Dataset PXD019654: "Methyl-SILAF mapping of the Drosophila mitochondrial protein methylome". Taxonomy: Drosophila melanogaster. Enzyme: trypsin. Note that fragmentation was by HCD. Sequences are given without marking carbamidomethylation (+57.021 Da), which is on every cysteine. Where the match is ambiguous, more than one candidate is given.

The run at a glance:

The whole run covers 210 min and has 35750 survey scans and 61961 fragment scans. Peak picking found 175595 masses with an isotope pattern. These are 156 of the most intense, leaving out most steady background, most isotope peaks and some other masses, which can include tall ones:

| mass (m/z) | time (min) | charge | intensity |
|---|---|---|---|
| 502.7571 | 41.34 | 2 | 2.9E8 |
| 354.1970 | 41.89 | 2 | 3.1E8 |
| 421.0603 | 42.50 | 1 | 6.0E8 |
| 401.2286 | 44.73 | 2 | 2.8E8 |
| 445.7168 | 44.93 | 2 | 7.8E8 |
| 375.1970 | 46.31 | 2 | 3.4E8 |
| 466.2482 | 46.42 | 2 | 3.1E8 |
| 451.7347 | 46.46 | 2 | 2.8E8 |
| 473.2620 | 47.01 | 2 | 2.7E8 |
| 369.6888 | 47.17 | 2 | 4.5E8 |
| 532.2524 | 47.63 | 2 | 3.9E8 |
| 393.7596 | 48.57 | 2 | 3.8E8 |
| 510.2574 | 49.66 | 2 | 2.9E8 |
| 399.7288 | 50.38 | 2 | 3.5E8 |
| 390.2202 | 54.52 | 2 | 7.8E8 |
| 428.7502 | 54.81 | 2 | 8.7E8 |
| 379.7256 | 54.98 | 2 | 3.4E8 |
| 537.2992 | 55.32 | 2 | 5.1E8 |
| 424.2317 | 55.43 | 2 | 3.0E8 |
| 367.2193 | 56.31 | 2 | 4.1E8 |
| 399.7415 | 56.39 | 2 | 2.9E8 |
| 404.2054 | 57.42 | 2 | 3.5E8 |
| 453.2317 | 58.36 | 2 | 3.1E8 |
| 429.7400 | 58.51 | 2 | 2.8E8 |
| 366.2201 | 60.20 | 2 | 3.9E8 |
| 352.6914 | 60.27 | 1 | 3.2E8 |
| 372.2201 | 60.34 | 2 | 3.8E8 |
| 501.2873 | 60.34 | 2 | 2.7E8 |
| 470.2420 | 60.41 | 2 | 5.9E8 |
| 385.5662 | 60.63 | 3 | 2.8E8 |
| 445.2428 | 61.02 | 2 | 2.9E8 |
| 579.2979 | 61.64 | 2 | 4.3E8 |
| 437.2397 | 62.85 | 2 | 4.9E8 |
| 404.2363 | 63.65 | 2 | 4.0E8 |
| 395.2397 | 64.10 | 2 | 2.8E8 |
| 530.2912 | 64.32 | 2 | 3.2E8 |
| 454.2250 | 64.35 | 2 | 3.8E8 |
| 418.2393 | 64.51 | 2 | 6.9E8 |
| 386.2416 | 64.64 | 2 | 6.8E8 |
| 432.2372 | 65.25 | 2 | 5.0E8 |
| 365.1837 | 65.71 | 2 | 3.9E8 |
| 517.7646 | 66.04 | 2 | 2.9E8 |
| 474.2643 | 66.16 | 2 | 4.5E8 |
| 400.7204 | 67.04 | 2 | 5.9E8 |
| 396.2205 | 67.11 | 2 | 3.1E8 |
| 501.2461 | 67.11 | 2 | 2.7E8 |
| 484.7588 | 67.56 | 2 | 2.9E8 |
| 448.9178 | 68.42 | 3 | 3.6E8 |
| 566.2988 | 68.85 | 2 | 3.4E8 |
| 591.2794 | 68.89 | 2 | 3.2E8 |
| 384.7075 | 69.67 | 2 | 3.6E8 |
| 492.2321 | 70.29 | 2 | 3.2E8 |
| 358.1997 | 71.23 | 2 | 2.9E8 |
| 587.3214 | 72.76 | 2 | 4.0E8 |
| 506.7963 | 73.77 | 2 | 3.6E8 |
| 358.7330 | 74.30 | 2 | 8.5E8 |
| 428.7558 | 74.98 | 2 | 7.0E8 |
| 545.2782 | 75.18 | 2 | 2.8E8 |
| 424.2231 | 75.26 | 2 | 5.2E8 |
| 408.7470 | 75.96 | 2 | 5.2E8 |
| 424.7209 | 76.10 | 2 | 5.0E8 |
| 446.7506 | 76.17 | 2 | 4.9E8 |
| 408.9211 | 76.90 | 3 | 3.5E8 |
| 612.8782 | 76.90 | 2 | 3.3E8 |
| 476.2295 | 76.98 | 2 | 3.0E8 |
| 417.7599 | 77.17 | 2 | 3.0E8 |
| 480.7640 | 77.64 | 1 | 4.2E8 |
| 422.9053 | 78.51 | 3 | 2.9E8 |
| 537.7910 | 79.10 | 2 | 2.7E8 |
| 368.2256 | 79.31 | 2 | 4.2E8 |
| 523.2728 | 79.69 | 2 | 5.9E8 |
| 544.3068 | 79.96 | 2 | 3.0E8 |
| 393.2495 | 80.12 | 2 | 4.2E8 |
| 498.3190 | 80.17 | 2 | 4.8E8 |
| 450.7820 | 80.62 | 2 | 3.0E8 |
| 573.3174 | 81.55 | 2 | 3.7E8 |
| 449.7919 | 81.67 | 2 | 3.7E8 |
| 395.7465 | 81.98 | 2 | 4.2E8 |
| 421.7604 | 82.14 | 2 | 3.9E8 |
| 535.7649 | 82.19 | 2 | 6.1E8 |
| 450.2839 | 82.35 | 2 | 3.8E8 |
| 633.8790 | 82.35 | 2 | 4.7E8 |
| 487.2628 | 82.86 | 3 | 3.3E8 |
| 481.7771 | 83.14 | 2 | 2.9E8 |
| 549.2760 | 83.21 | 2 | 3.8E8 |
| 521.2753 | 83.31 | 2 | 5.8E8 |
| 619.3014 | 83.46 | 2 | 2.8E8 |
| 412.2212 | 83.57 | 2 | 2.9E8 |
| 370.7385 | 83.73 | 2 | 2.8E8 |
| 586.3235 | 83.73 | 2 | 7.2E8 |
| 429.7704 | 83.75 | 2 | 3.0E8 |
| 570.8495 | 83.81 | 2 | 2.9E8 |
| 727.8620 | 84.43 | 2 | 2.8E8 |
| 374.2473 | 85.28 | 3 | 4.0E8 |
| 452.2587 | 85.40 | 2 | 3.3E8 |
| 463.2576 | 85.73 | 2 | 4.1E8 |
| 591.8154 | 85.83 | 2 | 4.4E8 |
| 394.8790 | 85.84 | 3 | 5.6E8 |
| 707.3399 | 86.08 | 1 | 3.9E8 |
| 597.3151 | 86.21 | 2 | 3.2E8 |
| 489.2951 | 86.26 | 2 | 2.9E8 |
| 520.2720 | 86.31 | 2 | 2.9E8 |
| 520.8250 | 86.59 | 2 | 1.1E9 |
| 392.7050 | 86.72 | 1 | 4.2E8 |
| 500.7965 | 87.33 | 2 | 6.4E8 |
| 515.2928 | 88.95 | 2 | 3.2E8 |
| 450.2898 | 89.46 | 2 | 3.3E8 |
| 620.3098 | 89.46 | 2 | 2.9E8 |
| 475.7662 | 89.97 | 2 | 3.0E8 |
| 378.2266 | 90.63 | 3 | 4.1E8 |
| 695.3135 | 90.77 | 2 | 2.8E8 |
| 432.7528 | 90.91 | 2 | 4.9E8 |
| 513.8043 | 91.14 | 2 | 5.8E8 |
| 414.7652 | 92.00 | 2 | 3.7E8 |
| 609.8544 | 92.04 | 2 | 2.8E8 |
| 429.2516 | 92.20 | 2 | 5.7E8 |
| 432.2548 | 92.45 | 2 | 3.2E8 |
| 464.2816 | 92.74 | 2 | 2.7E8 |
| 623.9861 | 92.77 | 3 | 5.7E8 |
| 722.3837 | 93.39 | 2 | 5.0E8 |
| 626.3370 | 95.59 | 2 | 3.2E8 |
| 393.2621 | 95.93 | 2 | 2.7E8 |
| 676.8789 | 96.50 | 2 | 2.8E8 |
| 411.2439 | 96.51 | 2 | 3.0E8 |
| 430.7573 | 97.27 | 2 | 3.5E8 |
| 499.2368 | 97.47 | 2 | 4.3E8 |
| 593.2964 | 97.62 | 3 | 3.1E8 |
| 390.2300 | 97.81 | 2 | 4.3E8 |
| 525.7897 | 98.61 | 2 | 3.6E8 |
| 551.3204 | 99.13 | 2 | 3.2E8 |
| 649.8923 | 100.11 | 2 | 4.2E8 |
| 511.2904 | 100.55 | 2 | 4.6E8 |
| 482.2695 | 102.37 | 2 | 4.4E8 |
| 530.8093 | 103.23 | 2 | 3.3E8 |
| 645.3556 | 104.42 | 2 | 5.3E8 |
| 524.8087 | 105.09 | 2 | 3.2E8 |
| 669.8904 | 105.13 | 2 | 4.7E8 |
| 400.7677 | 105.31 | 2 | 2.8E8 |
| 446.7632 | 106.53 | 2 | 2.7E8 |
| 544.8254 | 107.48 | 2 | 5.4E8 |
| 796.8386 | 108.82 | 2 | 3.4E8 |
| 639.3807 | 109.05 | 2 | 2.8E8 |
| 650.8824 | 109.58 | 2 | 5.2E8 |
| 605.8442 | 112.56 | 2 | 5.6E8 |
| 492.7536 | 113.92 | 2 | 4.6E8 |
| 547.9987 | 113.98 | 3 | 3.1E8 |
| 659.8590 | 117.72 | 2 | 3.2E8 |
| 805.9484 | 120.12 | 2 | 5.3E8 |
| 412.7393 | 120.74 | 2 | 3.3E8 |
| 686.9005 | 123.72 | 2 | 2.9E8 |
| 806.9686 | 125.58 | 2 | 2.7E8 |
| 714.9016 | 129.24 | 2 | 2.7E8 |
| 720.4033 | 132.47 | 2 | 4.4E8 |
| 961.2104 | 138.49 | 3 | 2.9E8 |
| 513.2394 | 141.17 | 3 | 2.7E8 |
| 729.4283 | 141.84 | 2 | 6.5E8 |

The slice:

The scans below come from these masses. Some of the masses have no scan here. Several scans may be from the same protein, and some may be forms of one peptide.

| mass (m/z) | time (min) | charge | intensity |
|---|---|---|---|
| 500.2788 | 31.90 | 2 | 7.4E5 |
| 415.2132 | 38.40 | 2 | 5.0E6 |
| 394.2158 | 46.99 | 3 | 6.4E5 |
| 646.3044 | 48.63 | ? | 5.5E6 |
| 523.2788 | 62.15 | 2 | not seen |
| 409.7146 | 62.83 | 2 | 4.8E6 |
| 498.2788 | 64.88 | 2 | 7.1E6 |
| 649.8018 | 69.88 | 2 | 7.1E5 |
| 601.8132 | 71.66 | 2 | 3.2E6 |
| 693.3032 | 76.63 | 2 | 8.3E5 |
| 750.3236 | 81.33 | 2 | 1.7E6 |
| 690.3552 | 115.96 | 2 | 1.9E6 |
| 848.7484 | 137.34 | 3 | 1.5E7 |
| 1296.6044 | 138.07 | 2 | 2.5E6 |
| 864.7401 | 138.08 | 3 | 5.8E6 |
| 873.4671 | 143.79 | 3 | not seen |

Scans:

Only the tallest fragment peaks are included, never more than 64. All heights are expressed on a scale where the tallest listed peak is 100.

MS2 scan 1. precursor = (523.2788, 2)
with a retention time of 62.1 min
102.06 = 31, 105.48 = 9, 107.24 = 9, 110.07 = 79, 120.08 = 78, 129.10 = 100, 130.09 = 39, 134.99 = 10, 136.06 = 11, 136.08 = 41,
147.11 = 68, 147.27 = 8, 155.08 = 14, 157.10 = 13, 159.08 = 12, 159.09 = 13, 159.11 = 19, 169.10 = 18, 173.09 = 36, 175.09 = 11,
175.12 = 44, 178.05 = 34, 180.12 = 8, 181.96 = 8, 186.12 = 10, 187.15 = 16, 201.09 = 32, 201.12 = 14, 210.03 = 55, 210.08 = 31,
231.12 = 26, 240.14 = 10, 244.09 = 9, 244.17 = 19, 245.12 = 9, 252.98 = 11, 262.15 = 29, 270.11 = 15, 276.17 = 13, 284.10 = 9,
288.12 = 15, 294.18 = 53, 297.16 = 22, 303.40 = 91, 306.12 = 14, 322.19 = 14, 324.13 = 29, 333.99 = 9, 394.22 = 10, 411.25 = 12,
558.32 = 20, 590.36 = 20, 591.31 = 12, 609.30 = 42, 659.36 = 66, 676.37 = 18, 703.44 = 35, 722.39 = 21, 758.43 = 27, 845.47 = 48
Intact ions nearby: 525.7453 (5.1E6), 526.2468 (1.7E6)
Peptide: AESVTFVHR - 0.99
Protein: GH11762p (Dmel\CG9512, Q9VY05)
Peak annotations: 102.06 = immonium E | 110.07 = immonium H | 120.08 = immonium F | 173.09 = a2 | 175.12 = y1 | 201.09 = b2 | 270.11 = b3-H2O | 288.12 = b3 | 394.22 = y3-NH3 | 411.25 = y3 | 558.32 = y4 | 659.36 = y5 | 758.43 = y6 | 845.47 = y7

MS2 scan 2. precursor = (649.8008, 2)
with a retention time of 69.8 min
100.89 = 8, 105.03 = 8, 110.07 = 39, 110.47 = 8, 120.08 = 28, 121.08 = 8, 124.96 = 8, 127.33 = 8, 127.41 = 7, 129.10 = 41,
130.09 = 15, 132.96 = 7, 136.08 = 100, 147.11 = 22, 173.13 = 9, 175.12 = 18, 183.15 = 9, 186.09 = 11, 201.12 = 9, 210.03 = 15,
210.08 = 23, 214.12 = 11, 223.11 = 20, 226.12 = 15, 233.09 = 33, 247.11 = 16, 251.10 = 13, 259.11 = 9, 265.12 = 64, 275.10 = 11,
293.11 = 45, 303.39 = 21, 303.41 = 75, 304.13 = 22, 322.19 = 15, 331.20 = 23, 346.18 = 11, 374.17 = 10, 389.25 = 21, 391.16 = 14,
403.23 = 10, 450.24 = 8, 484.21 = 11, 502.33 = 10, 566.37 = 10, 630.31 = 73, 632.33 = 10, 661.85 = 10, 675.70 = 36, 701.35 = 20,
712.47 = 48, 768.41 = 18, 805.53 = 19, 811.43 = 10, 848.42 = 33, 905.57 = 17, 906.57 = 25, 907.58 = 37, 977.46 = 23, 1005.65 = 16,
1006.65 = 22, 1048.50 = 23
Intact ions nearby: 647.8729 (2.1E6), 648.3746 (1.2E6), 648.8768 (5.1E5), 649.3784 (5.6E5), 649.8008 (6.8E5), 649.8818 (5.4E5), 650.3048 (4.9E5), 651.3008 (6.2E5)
Peptide: YSAEFAPQEEK - 0.99
Protein: a variant or close relative of Tweedlealpha (Twdlalpha, Q8IR08)
Peak annotations: 120.08 = immonium F | 129.10 = y1-H2O | 130.09 = y1-NH3 | 136.08 = immonium Y | 147.11 = y1 | 223.11 = a2 | 233.09 = b2-H2O | 251.10 = b2 | 304.13 = b3-H2O | 484.21 = int PQEE | 630.31 = y5 | 701.35 = y6 | 848.42 = y7 | 977.46 = y8 | 1048.50 = y9

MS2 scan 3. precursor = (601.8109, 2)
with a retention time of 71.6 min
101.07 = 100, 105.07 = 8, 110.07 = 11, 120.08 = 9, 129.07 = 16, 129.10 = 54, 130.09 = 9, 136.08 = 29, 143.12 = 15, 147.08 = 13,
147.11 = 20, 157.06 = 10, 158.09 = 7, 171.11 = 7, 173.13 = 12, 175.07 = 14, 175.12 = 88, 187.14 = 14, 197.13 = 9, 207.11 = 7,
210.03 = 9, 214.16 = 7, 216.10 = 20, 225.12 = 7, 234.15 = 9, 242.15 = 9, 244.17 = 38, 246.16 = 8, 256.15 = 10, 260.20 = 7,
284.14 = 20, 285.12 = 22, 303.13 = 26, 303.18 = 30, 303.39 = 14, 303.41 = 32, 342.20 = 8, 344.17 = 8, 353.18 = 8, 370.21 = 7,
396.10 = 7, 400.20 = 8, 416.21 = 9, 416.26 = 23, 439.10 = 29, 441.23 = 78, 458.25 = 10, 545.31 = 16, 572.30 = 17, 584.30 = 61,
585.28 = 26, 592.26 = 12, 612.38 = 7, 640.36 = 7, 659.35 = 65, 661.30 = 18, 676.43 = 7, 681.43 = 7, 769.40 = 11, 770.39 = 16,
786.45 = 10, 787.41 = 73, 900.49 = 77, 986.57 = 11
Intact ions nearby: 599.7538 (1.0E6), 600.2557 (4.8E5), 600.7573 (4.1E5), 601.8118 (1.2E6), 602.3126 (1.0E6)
Peptide: SSQLQNELGAR - 0.99
Protein: FAD-dependent oxidoreductase domain-containing protein 1 homolog (l(2)37Bb, Q9VJ10)
Peak annotations: 101.07 = immonium Q | 147.08 = a2 | 157.06 = b2-H2O | 158.09 = y1-NH3 | 175.07 = b2 | 175.12 = y1 | 242.15 = int LGA | 246.16 = y2 | 285.12 = b3-H2O | 303.13 = b3 | 303.18 = y3 | 370.21 = int QLQ | 416.21 = b4 | 416.26 = y4 | 545.31 = y5 | 659.35 = y6 | 769.40 = y7-H2O | 770.39 = y7-NH3 | 787.41 = y7 | 900.49 = y8

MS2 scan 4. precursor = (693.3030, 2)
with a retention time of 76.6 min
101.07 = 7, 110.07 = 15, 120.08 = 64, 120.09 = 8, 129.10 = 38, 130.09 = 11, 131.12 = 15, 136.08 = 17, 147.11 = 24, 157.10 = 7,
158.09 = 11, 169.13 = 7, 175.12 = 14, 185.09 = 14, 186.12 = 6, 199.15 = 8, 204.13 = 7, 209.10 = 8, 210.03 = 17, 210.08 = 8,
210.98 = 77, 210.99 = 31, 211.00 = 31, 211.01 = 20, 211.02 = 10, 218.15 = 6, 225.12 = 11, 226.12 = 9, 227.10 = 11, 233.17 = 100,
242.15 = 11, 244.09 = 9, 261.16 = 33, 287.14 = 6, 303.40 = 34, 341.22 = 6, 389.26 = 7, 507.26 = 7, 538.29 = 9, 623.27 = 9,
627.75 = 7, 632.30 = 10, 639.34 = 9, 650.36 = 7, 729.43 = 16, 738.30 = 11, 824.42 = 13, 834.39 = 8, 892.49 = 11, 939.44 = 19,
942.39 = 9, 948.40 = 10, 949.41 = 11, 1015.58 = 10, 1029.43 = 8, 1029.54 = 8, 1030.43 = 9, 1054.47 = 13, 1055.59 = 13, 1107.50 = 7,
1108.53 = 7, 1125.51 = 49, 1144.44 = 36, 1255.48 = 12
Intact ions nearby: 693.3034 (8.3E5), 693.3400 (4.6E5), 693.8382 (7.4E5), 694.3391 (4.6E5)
Peptide: IQDSGFDDMTEK - 0.99
Protein: Prohibitin (Phb2, A8DYI6)
Peak annotations: 101.07 = immonium Q | 120.08 = immonium F | 129.10 = y1-H2O | 130.09 = y1-NH3 | 147.11 = y1 | 225.12 = b2-NH3 | 242.15 = b2 | 623.27 = y5 | 627.75 = y11-H2O^2+ | 738.30 = y6 | 942.39 = y8 | 1029.43 = y9 | 1030.43 = y9 iso1 | 1144.44 = y10 | 1255.48 = y11-NH3

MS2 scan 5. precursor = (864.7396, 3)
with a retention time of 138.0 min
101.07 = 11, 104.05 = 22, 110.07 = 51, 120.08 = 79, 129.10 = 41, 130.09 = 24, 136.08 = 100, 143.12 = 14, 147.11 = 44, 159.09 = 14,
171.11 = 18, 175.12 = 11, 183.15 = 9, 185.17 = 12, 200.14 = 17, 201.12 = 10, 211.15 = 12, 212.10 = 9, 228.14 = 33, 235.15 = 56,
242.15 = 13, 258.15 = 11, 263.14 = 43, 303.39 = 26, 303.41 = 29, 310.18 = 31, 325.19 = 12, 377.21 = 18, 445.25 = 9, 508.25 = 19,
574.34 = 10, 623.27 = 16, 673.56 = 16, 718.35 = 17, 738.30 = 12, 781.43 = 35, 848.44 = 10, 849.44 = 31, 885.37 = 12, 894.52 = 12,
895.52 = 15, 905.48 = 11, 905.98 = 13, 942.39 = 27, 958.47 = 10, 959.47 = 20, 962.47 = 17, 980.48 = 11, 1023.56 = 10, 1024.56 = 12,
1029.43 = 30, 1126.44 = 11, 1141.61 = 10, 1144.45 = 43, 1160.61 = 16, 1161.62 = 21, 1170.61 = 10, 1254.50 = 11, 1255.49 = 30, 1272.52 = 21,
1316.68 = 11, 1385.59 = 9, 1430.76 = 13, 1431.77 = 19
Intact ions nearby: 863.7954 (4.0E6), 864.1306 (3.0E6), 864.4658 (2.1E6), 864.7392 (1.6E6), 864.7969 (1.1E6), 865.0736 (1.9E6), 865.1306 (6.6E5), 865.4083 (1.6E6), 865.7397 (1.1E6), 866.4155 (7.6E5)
Relative to scan 4, this peptide measures about 1206.61 Da heavier. Recurring here: scan 4's y1, y5, y6, y8, y9 and y10.
Peptide: VYLSADSLMLNIQDSGFDDMTEK - 0.99
Protein: Prohibitin (Phb2, A8DYI6)
Peak annotations: 101.07 = immonium Q | 104.05 = immonium M | 120.08 = immonium F | 129.10 = y1-H2O | 130.09 = y1-NH3 | 136.08 = immonium Y | 147.11 = y1 | 200.14 = int LN-CO | 201.12 = int LS | 228.14 = int LN | 235.15 = a2 | 242.15 = int IQ | 258.15 = y2-H2O | 263.14 = b2 | 377.21 = y3 | 445.25 = b4-H2O | 508.25 = y4 | 623.27 = y5 | 718.35 = b7-H2O | 738.30 = y6 | 849.44 = b8 | 885.37 = y7 | 942.39 = y8 | 962.47 = b9-H2O | 980.48 = b9 | 1029.43 = y9 | 1126.44 = y10-H2O | 1144.45 = y10 | 1254.50 = y11-H2O | 1255.49 = y11-NH3 | 1272.52 = y11 | 1385.59 = y12 | 1430.76 = b13-H2O | 1431.77 = b13-H2O iso1

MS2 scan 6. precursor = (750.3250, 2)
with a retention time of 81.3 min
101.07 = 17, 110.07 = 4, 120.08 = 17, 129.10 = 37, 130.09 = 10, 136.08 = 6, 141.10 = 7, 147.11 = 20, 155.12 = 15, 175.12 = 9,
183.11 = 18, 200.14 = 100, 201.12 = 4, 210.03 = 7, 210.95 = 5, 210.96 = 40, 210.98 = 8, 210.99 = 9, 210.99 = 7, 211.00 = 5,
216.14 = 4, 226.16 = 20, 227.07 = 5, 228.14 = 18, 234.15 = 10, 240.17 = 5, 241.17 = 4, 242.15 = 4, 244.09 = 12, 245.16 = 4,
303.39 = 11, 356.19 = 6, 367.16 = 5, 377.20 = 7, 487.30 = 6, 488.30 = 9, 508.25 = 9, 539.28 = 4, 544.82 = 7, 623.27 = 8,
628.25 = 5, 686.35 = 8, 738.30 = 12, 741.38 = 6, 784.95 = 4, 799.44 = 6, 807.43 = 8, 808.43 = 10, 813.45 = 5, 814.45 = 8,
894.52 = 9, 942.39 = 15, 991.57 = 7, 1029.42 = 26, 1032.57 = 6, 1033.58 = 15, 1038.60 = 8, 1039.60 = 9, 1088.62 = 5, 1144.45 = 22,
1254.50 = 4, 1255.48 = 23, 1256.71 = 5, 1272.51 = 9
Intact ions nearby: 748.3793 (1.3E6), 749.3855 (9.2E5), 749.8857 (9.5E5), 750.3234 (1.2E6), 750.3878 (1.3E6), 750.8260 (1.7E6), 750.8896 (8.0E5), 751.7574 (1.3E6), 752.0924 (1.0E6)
Relative to scan 4, this peptide measures about 114.04 Da heavier. Recurring here: that scan's y1, y5, y6, y8, y9 and y10. Moved by the same mass: scan 4's b2 to 356.19 (b3 here).
Peptide: NIQDSGFDDMTEK - 0.99
Protein: Prohibitin (Phb2, A8DYI6)
Peak annotations: 101.07 = immonium Q | 120.08 = immonium F | 129.10 = y1-H2O | 130.09 = y1-NH3 | 147.11 = y1 | 200.14 = a2 | 228.14 = b2 | 242.15 = int IQ | 244.09 = int QD | 356.19 = b3 | 377.20 = y3 | 508.25 = y4 | 623.27 = y5 | 738.30 = y6 | 942.39 = y8 | 1029.42 = y9 | 1144.45 = y10 | 1254.50 = y11-H2O | 1255.48 = y11-NH3 | 1272.51 = y11

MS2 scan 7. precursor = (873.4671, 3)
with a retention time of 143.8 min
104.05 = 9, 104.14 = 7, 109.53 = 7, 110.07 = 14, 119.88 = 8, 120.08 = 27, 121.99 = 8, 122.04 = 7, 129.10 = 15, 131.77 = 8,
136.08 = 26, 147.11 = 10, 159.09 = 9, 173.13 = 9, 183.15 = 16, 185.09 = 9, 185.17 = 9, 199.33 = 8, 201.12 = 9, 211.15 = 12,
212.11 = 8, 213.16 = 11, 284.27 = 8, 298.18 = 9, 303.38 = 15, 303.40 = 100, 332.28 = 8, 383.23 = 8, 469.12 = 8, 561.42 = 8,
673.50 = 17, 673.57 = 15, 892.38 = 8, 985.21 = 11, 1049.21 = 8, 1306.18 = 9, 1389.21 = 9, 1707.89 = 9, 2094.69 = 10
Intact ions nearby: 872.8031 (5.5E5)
Peptide: unidentified

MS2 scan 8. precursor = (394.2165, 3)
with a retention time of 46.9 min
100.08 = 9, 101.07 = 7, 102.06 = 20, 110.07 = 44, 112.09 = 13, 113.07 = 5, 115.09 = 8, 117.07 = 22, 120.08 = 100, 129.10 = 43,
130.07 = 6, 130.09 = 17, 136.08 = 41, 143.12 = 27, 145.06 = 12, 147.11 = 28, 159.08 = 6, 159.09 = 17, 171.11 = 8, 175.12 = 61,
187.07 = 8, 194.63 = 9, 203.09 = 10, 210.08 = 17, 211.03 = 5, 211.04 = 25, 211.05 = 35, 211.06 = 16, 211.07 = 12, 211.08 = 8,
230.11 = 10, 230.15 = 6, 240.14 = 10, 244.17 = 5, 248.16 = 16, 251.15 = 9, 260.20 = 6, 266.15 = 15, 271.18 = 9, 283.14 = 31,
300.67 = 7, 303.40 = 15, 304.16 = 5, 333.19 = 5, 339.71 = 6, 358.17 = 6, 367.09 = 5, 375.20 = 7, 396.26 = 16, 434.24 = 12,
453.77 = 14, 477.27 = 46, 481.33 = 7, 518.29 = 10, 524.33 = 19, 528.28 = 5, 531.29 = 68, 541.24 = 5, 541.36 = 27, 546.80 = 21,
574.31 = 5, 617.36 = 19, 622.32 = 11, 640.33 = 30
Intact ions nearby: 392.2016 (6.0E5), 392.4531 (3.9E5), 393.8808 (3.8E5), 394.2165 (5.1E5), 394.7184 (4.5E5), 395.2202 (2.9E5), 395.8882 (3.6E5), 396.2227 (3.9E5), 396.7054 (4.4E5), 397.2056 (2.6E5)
Peptide: SGEDLHPIRR picked at isotope +1 - 0.99
Protein: FAD-dependent oxidoreductase domain-containing protein 1 homolog (l(2)37Bb, Q9VJ10)
Peak annotations: 102.06 = immonium E | 110.07 = immonium H | 112.09 = immonium R-NH3 | 117.07 = a2 | 145.06 = b2 | 175.12 = y1 | 271.18 = y4^2+ | 339.71 = y5^2+ | 396.26 = y6^2+ | 453.77 = y7^2+ | 518.29 = y8^2+ | 524.33 = y4-NH3 | 541.36 = y4 | 546.80 = y9^2+

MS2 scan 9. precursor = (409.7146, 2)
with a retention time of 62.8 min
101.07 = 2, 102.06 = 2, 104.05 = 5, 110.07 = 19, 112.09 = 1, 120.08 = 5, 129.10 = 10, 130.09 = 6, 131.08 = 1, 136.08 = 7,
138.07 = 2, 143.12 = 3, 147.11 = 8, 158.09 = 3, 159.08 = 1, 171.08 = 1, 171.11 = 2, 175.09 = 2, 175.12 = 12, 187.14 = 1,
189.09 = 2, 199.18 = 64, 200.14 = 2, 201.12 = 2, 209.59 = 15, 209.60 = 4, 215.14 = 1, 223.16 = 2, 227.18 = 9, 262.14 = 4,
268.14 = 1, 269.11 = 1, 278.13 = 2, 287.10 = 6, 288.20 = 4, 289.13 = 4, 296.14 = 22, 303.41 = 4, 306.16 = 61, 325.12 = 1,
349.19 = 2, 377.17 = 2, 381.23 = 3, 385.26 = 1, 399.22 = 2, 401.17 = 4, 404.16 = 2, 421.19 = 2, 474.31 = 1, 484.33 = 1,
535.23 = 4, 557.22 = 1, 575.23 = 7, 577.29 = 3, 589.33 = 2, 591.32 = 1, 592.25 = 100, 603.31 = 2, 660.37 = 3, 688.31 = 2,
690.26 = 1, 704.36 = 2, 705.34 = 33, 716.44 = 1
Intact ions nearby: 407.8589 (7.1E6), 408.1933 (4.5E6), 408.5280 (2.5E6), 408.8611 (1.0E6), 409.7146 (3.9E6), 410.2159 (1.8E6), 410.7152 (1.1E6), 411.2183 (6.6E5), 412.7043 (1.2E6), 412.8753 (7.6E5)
Peptide: LLGNDMR - 0.99
Protein: FAD-dependent oxidoreductase domain-containing protein 1 homolog (l(2)37Bb, Q9VJ10)
Peak annotations: 104.05 = immonium M | 112.09 = immonium R-NH3 | 143.12 = int LG-CO | 158.09 = y1-NH3 | 171.11 = int LG | 175.12 = y1 | 199.18 = a2 | 227.18 = b2 | 287.10 = int GND | 289.13 = y2-NH3 | 306.16 = y2 | 404.16 = y3-NH3 | 421.19 = y3 | 535.23 = y4 | 575.23 = y5-NH3 | 592.25 = y5 | 688.31 = y6-NH3 | 705.34 = y6

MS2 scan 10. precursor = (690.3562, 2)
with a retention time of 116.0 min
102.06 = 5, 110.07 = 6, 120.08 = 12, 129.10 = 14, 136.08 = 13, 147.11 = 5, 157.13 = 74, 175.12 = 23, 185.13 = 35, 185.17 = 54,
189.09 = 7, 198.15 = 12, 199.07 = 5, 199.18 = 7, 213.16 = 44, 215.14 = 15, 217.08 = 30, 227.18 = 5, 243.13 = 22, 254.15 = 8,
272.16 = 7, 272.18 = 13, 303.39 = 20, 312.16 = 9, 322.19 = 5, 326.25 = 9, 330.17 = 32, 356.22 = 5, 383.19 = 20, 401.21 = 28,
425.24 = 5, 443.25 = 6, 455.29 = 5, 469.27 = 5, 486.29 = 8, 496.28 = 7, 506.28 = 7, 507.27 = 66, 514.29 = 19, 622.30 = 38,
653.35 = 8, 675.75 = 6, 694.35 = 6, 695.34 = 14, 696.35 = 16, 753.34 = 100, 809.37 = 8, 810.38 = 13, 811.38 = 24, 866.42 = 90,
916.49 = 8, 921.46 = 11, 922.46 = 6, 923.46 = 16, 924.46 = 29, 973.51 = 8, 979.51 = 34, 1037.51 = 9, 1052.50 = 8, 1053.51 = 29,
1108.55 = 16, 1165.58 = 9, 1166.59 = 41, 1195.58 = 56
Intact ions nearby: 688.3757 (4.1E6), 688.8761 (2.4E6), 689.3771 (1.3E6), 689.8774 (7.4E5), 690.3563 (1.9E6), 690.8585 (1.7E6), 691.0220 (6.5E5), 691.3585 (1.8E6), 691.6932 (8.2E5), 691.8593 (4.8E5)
Peptide: AISELIMDGQFR - 0.99
Protein: FAD-dependent oxidoreductase domain-containing protein 1 homolog (l(2)37Bb, Q9VJ10)
Peak annotations: 102.06 = immonium E | 120.08 = immonium F | 157.13 = a2 | 175.12 = y1 | 185.13 = b2 | 189.09 = int SE-CO | 199.07 = int SE-H2O | 199.18 = int LI-CO | 215.14 = int EL-CO | 217.08 = int SE | 227.18 = int LI | 243.13 = int EL | 254.15 = b3-H2O | 272.16 = b3 | 312.16 = int ISE-H2O | 322.19 = y2 | 330.17 = int ISE | 356.22 = int ELI | 383.19 = b4-H2O | 401.21 = b4 | 443.25 = int ISEL | 486.29 = a5 | 496.28 = b5-H2O | 507.27 = y4 | 514.29 = b5 | 622.30 = y5 | 753.34 = y6 | 866.42 = y7 | 979.51 = y8 | 1108.55 = y9 | 1195.58 = y10

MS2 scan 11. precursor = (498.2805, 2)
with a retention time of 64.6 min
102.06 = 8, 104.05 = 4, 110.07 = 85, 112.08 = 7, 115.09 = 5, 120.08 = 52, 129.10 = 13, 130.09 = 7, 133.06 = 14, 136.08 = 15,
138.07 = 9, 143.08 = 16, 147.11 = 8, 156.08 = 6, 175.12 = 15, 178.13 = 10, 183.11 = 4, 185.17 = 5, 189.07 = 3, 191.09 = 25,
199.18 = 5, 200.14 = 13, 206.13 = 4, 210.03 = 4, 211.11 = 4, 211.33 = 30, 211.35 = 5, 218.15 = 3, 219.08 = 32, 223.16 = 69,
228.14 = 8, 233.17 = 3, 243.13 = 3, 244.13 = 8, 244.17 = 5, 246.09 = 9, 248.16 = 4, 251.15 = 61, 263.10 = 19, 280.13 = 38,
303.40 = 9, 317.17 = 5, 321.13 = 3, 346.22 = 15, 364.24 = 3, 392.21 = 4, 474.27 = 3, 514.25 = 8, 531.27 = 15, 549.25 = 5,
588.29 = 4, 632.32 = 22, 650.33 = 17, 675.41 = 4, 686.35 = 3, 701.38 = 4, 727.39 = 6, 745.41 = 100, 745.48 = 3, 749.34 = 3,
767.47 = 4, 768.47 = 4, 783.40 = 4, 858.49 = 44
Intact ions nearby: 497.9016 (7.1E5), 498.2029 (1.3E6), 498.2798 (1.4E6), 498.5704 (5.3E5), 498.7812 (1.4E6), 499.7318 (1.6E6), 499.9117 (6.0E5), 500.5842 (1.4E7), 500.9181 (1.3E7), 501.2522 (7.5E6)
Peptide: HLIPSLCR - 0.55 / another sequence or form - 0.45
Protein: Probable methylthioribulose-1-phosphate dehydratase (CG11134, Q9VY93), if the peptide is right
Peak annotations: 110.07 = immonium H | 175.12 = y1 | 223.16 = a2 | 251.15 = b2 | 346.22 = b3-H2O | 364.24 = b3 | 632.32 = y5 | 727.39 = y6-H2O | 745.41 = y6 | 858.49 = y7

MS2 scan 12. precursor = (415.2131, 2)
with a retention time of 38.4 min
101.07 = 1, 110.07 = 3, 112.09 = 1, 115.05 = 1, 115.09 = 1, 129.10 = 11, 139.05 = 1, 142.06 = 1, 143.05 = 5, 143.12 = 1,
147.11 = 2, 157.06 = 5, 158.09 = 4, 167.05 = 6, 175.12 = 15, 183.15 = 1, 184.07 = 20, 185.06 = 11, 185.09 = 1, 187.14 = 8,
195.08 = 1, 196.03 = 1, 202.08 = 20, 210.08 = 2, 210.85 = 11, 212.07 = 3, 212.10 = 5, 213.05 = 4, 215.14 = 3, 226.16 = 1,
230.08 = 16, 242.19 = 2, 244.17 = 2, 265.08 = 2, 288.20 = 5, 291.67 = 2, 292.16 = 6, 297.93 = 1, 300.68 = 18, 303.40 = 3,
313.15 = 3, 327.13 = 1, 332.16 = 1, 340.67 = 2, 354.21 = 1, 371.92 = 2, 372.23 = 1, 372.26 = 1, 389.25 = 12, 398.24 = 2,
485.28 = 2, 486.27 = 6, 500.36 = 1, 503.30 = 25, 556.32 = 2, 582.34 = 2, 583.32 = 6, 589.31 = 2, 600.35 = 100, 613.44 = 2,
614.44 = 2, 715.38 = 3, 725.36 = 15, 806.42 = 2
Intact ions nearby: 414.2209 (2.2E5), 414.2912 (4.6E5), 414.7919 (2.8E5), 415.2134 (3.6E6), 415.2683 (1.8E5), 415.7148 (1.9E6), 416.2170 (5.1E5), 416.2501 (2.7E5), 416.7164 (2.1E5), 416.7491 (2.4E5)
Peptide: NDPNTIR - 0.99
Protein: Ras-like GTP-binding protein Rho1 (Rho1, P48148)
Peak annotations: 112.09 = immonium R-NH3 | 158.09 = y1-NH3 | 175.12 = y1 | 187.14 = int TI-CO | 202.08 = a2 | 212.07 = b2-H2O | 212.10 = int PN | 213.05 = b2-NH3 | 215.14 = int TI | 230.08 = b2 | 288.20 = y2 | 291.67 = y5-H2O^2+ | 292.16 = y5-NH3^2+ | 300.68 = y5^2+ | 313.15 = int PNT | 327.13 = b3 | 372.23 = y3-NH3 | 389.25 = y3 | 485.28 = y4-H2O | 486.27 = y4-NH3 | 503.30 = y4 | 582.34 = y5-H2O | 583.32 = y5-NH3 | 600.35 = y5 | 715.38 = y6

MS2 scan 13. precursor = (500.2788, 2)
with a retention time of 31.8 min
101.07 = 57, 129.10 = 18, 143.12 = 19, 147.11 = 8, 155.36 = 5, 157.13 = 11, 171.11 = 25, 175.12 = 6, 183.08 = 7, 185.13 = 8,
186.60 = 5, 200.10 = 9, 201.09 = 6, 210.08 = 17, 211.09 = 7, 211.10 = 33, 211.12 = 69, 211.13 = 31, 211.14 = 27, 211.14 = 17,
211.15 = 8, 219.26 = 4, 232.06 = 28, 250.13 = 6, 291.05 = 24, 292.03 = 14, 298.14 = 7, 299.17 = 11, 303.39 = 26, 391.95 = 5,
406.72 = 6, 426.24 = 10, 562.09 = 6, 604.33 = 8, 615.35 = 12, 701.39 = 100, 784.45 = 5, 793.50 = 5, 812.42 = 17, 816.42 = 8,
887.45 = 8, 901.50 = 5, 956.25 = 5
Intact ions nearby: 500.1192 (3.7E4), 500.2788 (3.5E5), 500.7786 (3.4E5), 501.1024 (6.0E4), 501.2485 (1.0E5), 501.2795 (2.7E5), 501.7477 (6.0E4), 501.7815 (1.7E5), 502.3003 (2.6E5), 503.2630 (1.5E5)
Peptide: VAQPAEKEK - 0.75 / another sequence or form - 0.25
Protein: Prohibitin (Phb2, A8DYI6), if the peptide is right
Peak annotations: 101.07 = immonium Q | 129.10 = y1-H2O | 143.12 = a2 | 147.11 = y1 | 171.11 = b2 | 298.14 = int PAE | 299.17 = b3 | 406.72 = y7-NH3^2+ | 426.24 = int PAEK | 604.33 = y5 | 701.39 = y6 | 812.42 = y7-NH3

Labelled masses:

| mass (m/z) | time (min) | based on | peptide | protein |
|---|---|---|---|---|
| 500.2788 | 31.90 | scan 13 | VAQPAEKEK (uncertain) | Phb2, if the peptide is right |
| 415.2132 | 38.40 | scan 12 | NDPNTIR | Rho1 |
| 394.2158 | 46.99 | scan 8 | SGEDLHPIRR picked at isotope +1 | l(2)37Bb |
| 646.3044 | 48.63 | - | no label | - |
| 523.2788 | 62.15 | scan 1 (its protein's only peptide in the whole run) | AESVTFVHR | GH11762p (Q9VY05) (rests on one peptide) |
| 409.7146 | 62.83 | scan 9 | LLGNDMR | l(2)37Bb |
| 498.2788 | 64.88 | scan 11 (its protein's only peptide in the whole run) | HLIPSLCR (uncertain) | CG11134, if the peptide is right (rests on one peptide) |
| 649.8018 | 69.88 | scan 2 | YSAEFAPQEEK | a variant or close relative of Twdlalpha |
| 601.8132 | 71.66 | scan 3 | SSQLQNELGAR | l(2)37Bb |
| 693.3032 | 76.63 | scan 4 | IQDSGFDDMTEK | Phb2 |
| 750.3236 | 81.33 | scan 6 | NIQDSGFDDMTEK | Phb2 |
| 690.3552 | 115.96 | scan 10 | AISELIMDGQFR | l(2)37Bb |
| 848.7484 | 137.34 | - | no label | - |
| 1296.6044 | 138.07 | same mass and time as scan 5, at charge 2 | VYLSADSLMLNIQDSGFDDMTEK | Phb2 |
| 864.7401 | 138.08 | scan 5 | VYLSADSLMLNIQDSGFDDMTEK | Phb2 |
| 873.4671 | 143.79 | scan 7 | no label | - |

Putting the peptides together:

- Scans 3, 8, 9 and 10: 4 peptides of FAD-dependent oxidoreductase domain-containing protein 1 homolog (l(2)37Bb, Q9VJ10). These scans cover residues 33-42, 46-52, 202-212 and 478-489 of its 515 residues.
- Scans 4, 5 and 6: 3 peptides of Prohibitin (Phb2, A8DYI6). These scans cover residues 272-294 of its 338 residues. Scan 13 may belong here too.